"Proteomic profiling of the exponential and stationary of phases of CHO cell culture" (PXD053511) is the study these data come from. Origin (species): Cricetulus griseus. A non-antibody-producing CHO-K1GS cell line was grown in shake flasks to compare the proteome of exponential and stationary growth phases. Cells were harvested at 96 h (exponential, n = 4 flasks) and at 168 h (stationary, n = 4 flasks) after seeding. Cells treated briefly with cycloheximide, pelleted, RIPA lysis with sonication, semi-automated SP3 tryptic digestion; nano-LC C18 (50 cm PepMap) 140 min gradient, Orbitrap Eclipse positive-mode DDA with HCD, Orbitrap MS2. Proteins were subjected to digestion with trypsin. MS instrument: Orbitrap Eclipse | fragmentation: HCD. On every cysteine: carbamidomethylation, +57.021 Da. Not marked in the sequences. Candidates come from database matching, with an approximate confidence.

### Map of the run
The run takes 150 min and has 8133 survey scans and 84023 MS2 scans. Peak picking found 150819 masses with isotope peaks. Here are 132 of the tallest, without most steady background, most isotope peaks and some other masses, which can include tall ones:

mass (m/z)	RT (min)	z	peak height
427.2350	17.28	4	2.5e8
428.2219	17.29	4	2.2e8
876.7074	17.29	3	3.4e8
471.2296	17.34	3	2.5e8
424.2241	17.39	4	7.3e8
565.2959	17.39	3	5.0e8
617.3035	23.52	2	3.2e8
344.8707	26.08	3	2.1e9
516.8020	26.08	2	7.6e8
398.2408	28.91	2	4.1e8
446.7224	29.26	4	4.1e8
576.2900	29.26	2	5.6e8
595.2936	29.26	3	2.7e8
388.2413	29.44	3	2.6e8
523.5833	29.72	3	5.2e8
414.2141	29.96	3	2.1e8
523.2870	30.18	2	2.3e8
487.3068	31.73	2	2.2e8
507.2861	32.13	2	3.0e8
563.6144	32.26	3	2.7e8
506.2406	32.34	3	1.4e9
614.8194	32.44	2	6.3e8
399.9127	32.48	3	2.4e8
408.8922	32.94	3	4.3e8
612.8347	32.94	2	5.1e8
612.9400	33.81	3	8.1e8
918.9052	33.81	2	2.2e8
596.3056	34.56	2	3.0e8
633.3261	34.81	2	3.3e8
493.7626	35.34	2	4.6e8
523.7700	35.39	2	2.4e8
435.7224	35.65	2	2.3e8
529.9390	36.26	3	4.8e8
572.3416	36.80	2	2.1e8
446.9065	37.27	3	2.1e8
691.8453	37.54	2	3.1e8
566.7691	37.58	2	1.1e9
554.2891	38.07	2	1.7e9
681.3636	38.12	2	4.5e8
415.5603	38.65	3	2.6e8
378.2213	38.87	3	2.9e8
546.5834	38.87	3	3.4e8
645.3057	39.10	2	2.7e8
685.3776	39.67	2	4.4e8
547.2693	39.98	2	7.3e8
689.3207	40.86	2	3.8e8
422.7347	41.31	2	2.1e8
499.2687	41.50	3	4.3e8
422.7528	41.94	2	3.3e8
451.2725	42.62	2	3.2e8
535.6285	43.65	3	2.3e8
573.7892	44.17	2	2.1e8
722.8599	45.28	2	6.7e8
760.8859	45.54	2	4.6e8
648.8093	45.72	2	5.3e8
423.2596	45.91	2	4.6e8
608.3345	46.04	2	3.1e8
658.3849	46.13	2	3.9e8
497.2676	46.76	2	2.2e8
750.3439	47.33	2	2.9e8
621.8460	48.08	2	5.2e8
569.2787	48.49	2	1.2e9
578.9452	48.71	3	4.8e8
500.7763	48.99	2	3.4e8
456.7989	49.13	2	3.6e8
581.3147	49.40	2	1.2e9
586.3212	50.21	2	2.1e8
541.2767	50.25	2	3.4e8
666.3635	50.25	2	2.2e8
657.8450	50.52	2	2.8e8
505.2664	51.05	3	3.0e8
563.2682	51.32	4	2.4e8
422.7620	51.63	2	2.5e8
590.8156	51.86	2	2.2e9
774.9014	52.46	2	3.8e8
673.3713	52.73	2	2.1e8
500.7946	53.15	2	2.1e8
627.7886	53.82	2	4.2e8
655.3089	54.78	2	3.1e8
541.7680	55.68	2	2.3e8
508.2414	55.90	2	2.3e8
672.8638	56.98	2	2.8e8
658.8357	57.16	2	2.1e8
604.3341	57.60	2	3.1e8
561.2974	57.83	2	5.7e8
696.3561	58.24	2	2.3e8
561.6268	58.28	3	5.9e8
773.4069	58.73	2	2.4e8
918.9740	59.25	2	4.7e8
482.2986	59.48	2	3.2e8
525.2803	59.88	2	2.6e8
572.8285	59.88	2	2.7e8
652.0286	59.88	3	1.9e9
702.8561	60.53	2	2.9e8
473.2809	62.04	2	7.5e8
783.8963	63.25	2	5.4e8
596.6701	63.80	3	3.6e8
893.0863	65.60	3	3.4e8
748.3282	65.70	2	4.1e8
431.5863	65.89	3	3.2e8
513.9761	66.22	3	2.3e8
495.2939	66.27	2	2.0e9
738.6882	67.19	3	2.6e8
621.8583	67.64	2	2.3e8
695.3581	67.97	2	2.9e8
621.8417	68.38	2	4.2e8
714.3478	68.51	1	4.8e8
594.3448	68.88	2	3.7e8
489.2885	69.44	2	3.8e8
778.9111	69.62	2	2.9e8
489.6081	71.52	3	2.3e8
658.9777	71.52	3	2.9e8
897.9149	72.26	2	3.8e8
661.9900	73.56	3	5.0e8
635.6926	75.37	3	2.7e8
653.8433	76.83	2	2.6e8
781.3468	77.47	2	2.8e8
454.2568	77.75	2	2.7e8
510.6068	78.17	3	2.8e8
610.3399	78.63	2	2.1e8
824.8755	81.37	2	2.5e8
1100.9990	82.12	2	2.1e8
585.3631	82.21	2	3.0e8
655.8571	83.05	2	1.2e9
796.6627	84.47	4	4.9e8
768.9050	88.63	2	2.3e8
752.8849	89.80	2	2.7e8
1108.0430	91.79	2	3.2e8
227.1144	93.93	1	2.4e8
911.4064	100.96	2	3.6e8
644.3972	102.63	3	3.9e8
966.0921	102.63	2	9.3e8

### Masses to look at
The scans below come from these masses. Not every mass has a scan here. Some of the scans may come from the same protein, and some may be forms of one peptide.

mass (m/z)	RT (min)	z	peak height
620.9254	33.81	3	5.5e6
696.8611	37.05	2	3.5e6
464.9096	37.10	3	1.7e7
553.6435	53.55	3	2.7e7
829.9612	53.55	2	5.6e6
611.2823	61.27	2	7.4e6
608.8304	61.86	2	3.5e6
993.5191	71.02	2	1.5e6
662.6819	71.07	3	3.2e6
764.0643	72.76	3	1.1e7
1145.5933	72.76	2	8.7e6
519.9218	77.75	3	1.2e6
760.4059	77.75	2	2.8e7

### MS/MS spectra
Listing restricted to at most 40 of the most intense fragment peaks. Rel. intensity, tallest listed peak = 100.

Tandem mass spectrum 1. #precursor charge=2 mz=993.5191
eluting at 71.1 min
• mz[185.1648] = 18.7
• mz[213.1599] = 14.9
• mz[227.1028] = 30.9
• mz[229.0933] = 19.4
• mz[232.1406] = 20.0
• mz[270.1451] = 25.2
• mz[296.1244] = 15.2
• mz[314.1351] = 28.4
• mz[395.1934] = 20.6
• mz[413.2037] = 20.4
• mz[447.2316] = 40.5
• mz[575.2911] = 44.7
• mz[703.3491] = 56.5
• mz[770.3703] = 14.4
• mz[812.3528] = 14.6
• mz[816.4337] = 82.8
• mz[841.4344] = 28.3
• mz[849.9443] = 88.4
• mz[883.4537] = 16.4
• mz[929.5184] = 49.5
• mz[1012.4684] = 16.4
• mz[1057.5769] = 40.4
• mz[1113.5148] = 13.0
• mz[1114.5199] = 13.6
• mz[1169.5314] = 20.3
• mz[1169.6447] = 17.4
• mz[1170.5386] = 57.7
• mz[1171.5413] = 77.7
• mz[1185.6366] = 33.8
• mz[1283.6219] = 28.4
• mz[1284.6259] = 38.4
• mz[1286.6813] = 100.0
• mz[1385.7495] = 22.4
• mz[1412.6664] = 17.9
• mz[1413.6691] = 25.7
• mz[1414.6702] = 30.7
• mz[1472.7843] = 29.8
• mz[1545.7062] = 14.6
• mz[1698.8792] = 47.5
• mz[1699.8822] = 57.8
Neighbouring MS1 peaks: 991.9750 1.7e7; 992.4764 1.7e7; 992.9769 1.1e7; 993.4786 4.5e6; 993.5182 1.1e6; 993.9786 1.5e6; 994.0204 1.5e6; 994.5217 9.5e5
What each peak is: 1286.68: y11; 849.94: y15++; 816.43: y7; 1699.88: y15 M+1; 703.35: y6; 929.52: y8; 1698.88: y15; 575.29: y5; 447.23: y4; 1057.58: y9; 1185.64: y10; 227.10: internal PE; 1472.78: y13; 314.14: internal PES; 841.43: y15-NH3++; 270.15: b3-H2O; 1385.75: y12; 413.20: internal VPES; 232.14: y2; 296.12: internal PES-H2O
Possible peptides:
1. STVPESVTQQILQQSQGR (near certain)

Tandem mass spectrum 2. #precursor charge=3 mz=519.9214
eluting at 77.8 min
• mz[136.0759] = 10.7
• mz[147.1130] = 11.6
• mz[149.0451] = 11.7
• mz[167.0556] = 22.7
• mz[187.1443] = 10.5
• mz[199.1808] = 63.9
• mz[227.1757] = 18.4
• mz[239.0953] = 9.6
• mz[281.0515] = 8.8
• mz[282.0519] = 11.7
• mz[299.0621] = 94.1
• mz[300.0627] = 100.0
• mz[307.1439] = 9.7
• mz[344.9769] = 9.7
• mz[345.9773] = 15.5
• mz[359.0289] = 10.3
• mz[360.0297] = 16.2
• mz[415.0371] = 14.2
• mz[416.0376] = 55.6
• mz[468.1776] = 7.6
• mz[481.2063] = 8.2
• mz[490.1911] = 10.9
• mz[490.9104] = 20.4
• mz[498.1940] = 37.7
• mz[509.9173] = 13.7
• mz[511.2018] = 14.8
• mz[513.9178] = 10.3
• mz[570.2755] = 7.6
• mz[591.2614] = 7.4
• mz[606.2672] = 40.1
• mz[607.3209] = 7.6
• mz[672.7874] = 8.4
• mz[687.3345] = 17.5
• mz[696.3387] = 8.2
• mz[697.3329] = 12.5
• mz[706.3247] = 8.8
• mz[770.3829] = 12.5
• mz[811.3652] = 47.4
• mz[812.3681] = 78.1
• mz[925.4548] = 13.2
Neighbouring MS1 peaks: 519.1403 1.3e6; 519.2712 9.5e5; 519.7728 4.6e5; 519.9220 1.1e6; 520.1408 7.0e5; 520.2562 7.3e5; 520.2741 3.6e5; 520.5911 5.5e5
What each peak is: nothing assigned
Possible peptides: no reliable match

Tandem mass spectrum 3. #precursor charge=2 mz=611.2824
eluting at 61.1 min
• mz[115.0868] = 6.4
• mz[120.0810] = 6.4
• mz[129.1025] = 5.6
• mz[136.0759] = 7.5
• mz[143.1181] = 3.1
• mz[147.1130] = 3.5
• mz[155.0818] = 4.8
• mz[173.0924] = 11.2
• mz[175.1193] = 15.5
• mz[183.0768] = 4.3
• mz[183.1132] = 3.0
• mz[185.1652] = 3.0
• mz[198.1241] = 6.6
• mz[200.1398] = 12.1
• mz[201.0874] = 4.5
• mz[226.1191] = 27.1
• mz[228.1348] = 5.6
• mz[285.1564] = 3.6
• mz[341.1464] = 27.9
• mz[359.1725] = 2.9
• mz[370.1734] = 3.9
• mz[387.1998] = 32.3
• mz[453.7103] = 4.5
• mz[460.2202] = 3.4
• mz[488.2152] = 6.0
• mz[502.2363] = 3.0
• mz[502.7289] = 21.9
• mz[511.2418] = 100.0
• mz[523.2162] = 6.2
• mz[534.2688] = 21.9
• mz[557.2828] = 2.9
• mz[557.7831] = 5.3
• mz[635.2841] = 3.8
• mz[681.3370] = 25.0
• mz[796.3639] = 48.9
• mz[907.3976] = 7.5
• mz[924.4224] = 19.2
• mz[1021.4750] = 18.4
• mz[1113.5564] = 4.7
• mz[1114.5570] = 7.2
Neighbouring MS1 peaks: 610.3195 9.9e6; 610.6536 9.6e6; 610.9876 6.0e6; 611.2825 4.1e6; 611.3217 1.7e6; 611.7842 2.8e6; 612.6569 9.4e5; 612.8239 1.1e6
What each peak is: 511.24: y8++; 796.36: y6; 387.20: y3; 341.15: internal PQD; 226.12: internal PQ; 681.34: y5; 534.27: y4; 502.73: y8-NH3++; 924.42: y7; 1021.48: y8; 175.12: y1; 173.09: a2; 907.40: y7-NH3; 198.12: internal PQ-CO; 120.08: imm F; 523.22: b5-H2O; 488.22: internal PQDF; 201.09: b2; 453.71: y7-H2O++; 183.08: b2-H2O; 370.17: y3-NH3; 635.28: internal PQDFF; 502.24: y8-H2O++
Possible peptides:
1. EAPQDFFPDR (near certain)

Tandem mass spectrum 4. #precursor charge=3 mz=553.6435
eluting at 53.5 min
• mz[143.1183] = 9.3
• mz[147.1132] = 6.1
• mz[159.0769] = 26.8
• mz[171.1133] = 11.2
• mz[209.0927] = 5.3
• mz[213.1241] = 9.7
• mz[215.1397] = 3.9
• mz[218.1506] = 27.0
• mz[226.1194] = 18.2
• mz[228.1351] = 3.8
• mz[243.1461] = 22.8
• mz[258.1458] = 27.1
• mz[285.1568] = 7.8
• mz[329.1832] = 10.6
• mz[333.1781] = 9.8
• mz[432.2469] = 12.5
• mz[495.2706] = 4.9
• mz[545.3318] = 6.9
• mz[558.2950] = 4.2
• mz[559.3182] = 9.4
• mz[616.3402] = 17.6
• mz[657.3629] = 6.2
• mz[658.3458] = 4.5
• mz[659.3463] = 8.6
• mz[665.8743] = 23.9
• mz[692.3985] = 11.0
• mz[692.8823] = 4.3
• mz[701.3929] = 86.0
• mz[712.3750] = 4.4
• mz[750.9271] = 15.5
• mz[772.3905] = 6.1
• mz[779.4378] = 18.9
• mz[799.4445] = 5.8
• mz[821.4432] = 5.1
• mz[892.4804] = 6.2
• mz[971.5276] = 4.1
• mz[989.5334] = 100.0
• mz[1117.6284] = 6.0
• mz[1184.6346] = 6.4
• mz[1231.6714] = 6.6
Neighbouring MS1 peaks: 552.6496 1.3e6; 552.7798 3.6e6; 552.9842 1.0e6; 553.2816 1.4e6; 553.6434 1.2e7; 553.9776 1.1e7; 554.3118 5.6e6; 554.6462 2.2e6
What each peak is: 989.53: y9; 701.39: y13++; 258.15: b3; 218.15: y2; 159.08: b2; 665.87: y12++; 243.15: internal NK; 779.44: y15++; 616.34: y11++; 750.93: y14++; 432.25: y4; 171.11: internal VA; 692.40: y6; 329.18: b4; 333.18: y3; 559.32: y10++; 143.12: internal VA-CO; 285.16: internal AVN; 545.33: y5; 1231.67: y11; 657.36: y12-NH3++; 892.48: y8; 147.11: y1; 1117.63: y10; 821.44: y7; 495.27: y9++; 692.88: y13-NH3++; 558.30: internal PAEFI; 971.53: y9-H2O; 228.14: internal GVA
Possible peptides:
1. TGVAVNKPAEFIVDAK (near certain)

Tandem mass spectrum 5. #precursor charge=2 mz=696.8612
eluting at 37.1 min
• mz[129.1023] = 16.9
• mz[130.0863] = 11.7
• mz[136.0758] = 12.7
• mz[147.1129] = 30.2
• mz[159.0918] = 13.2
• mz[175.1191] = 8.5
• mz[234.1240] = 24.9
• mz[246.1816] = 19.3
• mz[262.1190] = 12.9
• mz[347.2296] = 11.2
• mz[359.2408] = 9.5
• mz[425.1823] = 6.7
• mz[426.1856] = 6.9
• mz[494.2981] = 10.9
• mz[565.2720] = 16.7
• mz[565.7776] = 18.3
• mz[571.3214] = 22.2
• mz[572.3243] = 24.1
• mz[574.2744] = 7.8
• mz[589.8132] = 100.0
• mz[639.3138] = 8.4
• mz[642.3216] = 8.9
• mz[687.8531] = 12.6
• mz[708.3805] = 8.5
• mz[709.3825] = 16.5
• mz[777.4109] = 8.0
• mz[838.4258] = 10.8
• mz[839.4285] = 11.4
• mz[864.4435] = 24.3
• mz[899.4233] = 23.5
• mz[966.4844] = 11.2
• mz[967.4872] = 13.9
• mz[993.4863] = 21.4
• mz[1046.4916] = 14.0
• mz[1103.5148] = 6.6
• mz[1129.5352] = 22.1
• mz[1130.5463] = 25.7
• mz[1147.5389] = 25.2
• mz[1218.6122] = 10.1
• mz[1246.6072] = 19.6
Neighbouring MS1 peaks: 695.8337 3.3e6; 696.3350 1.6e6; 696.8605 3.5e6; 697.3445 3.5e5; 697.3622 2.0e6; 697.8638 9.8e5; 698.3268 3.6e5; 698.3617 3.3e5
What each peak is: 589.81: y10++; 147.11: y1; 1130.55: b10-H2O M+1; 1147.54: b10; 899.42: b8; 1129.54: b10-H2O; 1246.61: b11; 246.18: y2; 565.78: b10-H2O++ M+1; 129.10: y1-H2O; 565.27: b10-H2O++; 1046.49: b9; 687.85: parent-H2O++; 130.09: y1-NH3; 347.23: y3; 494.30: y4; 1218.61: a11; 642.32: b6; 574.27: b10++
Possible peptides:
1. VDVGRDQEFTVK (near certain)
Probable second peptide in the scan: NFYQEHPDLAR (2+, m/z 695.33): 175.12: y1; 262.12: b2; 359.24: y3; 425.18: b3; 571.32: y5; 708.38: y6

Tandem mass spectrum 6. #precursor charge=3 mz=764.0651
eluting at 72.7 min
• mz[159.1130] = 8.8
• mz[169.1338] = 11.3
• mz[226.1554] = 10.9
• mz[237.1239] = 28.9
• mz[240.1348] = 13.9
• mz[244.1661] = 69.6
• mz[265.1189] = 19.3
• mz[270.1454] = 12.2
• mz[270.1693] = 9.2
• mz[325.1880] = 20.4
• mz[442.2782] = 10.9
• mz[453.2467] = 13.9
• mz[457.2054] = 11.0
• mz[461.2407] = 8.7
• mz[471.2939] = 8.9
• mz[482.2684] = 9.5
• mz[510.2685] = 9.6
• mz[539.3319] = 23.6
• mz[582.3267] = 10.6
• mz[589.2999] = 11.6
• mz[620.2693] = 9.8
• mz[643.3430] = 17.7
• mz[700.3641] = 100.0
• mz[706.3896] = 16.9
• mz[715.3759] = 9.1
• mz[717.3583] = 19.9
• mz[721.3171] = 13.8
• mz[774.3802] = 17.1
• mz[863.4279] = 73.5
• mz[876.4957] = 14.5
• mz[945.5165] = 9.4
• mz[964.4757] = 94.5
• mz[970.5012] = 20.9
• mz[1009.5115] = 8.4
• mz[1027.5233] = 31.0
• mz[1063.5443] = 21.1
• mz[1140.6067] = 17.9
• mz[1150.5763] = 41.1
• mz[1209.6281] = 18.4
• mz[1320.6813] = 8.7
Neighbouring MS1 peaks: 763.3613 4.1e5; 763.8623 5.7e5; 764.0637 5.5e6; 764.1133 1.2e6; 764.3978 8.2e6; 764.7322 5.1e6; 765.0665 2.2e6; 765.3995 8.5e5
What each peak is: 700.36: y7; 964.48: y9; 863.43: y8; 244.17: y2; 1150.58: y11; 1027.52: b10; 237.12: a2; 1063.54: y10; 970.50: b9; 325.19: internal PVQ; 717.36: b6; 265.12: b2; 1209.63: b12-H2O; 1140.61: b11; 643.34: y6; 774.38: b7; 453.25: internal PVQQ; 589.30: b5; 226.16: y2-H2O; 510.27: internal PVQQG; 471.29: y4; 1320.68: y13; 461.24: b4; 1009.51: b10-H2O
Possible peptides:
1. YTPVQQGPVGISVTYGGDNIPK (near certain)

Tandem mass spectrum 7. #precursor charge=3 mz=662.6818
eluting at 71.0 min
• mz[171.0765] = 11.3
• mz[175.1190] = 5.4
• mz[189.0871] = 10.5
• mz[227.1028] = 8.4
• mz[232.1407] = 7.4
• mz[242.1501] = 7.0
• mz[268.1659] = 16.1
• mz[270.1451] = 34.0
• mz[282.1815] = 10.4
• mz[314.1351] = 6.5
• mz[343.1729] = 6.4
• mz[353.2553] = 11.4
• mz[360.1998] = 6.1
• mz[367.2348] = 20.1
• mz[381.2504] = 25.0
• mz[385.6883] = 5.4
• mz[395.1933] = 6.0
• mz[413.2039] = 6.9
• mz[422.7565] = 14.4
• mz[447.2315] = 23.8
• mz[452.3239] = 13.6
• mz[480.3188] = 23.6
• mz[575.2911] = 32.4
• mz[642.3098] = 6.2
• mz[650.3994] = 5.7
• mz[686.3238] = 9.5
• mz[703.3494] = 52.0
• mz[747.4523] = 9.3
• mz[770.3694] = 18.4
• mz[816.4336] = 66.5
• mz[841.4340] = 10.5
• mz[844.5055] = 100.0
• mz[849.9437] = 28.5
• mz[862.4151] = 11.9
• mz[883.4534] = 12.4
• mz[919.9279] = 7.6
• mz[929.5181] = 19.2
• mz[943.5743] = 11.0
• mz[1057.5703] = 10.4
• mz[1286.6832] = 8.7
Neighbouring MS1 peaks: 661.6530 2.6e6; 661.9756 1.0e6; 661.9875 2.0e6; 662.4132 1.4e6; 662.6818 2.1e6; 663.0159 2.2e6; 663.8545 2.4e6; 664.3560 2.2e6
The same neutral mass as scan 1, in a different charge state and at about the same time. Recurring here: scan 1's y4, y5, y6, y7, y8, y9, y11 and y15++.
What each peak is: 816.43: y7; 703.35: y6; 270.15: b3-H2O; 575.29: y5; 849.94: y15++; 447.23: y4; 929.52: y8; 171.08: b2-H2O; 189.09: b2; 841.43: y15-NH3++; 1057.57: y9; 686.32: y6-NH3; 1286.68: y11; 227.10: internal PE; 232.14: y2; 242.15: internal QI; 413.20: internal VPES; 314.14: internal PES; 343.17: y3-NH3; 642.31: internal PESVTQ; 360.20: y3; 175.12: y1
Possible peptides:
1. STVPESVTQQILQQSQGR (near certain)
Probable second peptide in the scan: LPAVVPPPPPALR (2+, m/z 662.41): 282.18: b3; 381.25: b4; 480.32: b5; 650.40: y6; 747.45: y7; 844.51: y8; 943.57: y9

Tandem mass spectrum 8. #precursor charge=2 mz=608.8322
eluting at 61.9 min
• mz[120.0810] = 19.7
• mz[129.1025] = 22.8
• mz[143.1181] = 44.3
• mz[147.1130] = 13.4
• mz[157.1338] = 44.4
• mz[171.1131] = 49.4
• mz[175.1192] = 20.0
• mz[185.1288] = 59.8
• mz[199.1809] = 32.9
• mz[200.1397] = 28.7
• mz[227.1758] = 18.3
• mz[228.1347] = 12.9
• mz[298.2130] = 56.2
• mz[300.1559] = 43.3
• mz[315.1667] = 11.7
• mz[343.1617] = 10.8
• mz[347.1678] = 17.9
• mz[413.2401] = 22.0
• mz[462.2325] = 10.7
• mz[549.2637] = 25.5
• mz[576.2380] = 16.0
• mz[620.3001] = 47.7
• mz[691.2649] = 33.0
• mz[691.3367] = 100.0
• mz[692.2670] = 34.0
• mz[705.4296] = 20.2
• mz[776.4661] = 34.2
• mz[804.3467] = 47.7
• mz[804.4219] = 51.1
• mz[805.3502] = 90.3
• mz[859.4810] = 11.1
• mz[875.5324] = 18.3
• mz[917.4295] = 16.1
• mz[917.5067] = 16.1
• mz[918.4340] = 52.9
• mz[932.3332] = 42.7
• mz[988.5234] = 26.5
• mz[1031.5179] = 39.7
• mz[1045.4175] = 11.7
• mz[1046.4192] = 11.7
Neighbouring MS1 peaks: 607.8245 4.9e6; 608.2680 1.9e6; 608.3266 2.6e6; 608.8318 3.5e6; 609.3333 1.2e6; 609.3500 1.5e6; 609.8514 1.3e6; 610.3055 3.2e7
What each peak is: 691.34: y7; 804.42: y8; 171.11: b2; 620.30: y6; 143.12: a2; 300.16: b3; 549.26: y5; 413.24: b4; 175.12: y1; 917.51: y9; 462.23: y4
Possible peptides:
1. GLELLAASEASR (near certain)
Probable second peptide in the scan: AILILDNDGDR (2+, m/z 607.82): 185.13: b2; 298.21: b3; 347.17: y3; 576.24: y5; 691.26: y6; 804.35: y7; 917.43: y8

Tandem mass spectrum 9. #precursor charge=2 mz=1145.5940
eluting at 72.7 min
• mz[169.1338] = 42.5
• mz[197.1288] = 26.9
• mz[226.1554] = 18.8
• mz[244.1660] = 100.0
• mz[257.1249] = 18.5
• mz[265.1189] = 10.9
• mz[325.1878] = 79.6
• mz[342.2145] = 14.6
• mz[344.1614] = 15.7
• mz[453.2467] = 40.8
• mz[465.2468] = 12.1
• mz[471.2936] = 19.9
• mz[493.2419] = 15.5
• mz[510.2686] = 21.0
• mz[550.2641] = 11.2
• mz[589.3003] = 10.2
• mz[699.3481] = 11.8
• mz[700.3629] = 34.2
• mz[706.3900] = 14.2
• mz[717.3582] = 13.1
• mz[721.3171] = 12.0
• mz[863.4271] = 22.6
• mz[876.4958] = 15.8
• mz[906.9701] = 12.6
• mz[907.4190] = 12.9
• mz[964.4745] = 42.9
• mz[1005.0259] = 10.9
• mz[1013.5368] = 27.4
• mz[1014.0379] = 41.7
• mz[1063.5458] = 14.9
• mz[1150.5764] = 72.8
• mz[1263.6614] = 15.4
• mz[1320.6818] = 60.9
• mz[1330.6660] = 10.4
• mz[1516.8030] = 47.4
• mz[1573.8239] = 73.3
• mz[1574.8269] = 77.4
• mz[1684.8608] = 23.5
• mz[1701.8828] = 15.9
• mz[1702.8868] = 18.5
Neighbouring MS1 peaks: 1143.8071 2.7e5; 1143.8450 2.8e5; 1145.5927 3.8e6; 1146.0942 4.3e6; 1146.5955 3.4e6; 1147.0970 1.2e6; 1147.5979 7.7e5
The same neutral mass as scan 6, at another charge and at about the same time. Shared peaks include that scan's y2, y4, y7, y8, y9, y10, y11 and y13.
What each peak is: 244.17: y2; 325.19: internal PVQ; 1574.83: y16 M+1; 1573.82: y16; 1150.58: y11; 1320.68: y13; 1516.80: y15; 964.47: y9; 169.13: internal PV-CO; 1014.04: y20++ M+1; 453.25: internal PVQQ; 700.36: y7; 1013.54: y20++; 197.13: internal PV; 1684.86: y17-NH3; 863.43: y8; 510.27: internal PVQQG; 471.29: y4; 226.16: y2-H2O; 257.12: internal QQ; 1702.89: y17 M+1; 1701.88: y17; 344.16: b3-H2O; 1263.66: y12; 1063.55: y10; 717.36: b6; 906.97: y18-NH3++; 699.35: b6-H2O; 1005.03: y20-NH3++; 265.12: b2; 589.30: b5
Possible peptides:
1. YTPVQQGPVGISVTYGGDNIPK (near certain)

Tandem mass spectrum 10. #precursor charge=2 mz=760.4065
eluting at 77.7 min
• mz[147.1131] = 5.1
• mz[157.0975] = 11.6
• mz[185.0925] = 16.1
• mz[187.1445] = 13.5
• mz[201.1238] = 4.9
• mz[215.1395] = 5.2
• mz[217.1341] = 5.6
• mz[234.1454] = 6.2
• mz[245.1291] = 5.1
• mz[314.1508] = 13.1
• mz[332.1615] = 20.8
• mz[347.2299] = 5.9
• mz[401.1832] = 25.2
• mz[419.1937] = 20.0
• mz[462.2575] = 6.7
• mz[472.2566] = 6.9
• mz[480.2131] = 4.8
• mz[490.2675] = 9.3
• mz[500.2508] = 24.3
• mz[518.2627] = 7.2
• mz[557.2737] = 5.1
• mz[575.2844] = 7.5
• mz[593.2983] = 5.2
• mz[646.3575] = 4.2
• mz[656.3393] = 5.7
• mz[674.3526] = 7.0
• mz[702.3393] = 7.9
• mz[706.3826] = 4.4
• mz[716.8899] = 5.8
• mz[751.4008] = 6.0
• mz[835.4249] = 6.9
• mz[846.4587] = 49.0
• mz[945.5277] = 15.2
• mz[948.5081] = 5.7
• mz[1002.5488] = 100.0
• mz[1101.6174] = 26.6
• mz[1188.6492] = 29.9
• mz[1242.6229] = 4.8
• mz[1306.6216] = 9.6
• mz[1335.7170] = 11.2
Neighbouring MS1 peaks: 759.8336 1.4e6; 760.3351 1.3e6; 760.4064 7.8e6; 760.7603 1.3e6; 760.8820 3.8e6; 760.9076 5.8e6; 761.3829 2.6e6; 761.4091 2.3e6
What each peak is: 1002.55: y10; 846.46: y8; 1188.65: y12; 1101.62: y11; 401.18: b4-H2O; 500.25: b5-H2O; 332.16: b3; 419.19: b4; 185.09: b2; 945.53: y9; 314.15: b3-H2O; 157.10: a2; 1335.72: y13; 490.27: a5; 575.28: b6; 518.26: b5; 674.35: b7; 462.26: y4; 234.15: y2; 751.40: parent-H2O++; 347.23: y3; 716.89: y14++; 656.34: b7-H2O; 217.13: internal PF-CO; 557.27: b6-H2O; 245.13: internal PF; 147.11: y1; 201.12: internal SL; 646.36: a7
Possible peptides:
1. SPFSVGVSPSLDLSK (near certain)
Probable second peptide in the scan: TLNDELEIIEGM[Oxidation]K (2+, m/z 760.88): 215.14: b2; 480.21: y4; 593.30: y5; 706.38: y6; 835.42: y7; 948.51: y8; 1306.62: y11

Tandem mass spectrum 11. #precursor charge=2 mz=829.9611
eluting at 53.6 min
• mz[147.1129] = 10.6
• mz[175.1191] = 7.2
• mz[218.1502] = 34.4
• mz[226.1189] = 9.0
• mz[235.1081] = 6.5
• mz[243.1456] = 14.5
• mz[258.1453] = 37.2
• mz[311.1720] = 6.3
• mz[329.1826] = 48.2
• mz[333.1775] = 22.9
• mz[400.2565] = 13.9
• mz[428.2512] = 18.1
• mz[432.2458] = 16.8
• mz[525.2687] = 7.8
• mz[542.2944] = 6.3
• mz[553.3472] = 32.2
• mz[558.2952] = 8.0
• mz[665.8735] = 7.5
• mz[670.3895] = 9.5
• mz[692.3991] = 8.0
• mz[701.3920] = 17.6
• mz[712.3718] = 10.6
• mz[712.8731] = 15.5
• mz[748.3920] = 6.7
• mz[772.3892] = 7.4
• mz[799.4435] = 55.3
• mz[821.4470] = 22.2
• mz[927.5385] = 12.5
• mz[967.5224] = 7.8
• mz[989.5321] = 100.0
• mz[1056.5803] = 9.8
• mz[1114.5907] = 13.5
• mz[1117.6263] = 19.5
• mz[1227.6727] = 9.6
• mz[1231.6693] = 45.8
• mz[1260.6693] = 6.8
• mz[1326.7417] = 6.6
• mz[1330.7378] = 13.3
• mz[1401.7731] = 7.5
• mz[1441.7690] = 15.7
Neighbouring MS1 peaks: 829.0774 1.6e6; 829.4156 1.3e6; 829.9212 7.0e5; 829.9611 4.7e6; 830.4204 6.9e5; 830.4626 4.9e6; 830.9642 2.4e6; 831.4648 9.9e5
The same neutral mass as scan 4, at another charge and at about the same time. The peaks in common include that scan's y4, y6, y7, y9, y10, y11, y12++ and y13++.
What each peak is: 989.53: y9; 329.18: b4; 1231.67: y11; 258.15: b3; 218.15: y2; 333.18: y3; 821.45: y7; 1117.63: y10; 428.25: b5; 701.39: y13++; 432.25: y4; 1441.77: b14; 712.87: b14-NH3++; 243.15: internal NK; 400.26: a5; 1114.59: b11; 1330.74: y12; 147.11: y1; 1227.67: b12; 670.39: b7; 558.30: internal PAEFI; 692.40: y6; 967.52: b10; 525.27: b6-NH3; 665.87: y12++; 1401.77: y13; 748.39: b15-NH3++; 1326.74: b13; 311.17: b4-H2O; 542.29: b6
Possible peptides:
1. TGVAVNKPAEFIVDAK (near certain)

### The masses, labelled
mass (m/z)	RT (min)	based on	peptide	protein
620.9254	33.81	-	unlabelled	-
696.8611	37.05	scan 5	VDVGRDQEFTVK	Flna
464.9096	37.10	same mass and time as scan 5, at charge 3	VDVGRDQEFTVK	Flna
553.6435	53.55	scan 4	TGVAVNKPAEFIVDAK	Flna
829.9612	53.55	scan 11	TGVAVNKPAEFIVDAK	Flna
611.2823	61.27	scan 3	EAPQDFFPDR	Flna
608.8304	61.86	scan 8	GLELLAASEASR	Rps19bp1
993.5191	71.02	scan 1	STVPESVTQQILQQSQGR	Rps19bp1
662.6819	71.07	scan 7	STVPESVTQQILQQSQGR	Rps19bp1
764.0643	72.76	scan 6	YTPVQQGPVGISVTYGGDNIPK	Flna
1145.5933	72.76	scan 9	YTPVQQGPVGISVTYGGDNIPK	Flna
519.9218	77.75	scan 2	unlabelled	-
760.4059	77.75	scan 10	SPFSVGVSPSLDLSK	Flna

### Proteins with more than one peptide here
- Scans 1, 7 and 8: 2 peptides of Active regulator of SIRT1 (Rps19bp1, G3IHE1). These scans cover residues 9-20 and 86-103 of its 140 residues.
- Scans 3, 4, 5, 6, 9, 10 and 11: 5 peptides of Filamin, alpha (Flna, A0A8C2LZW1). These scans cover residues 665-674, 685-700, 937-973 and 983-994 of its 2647 residues.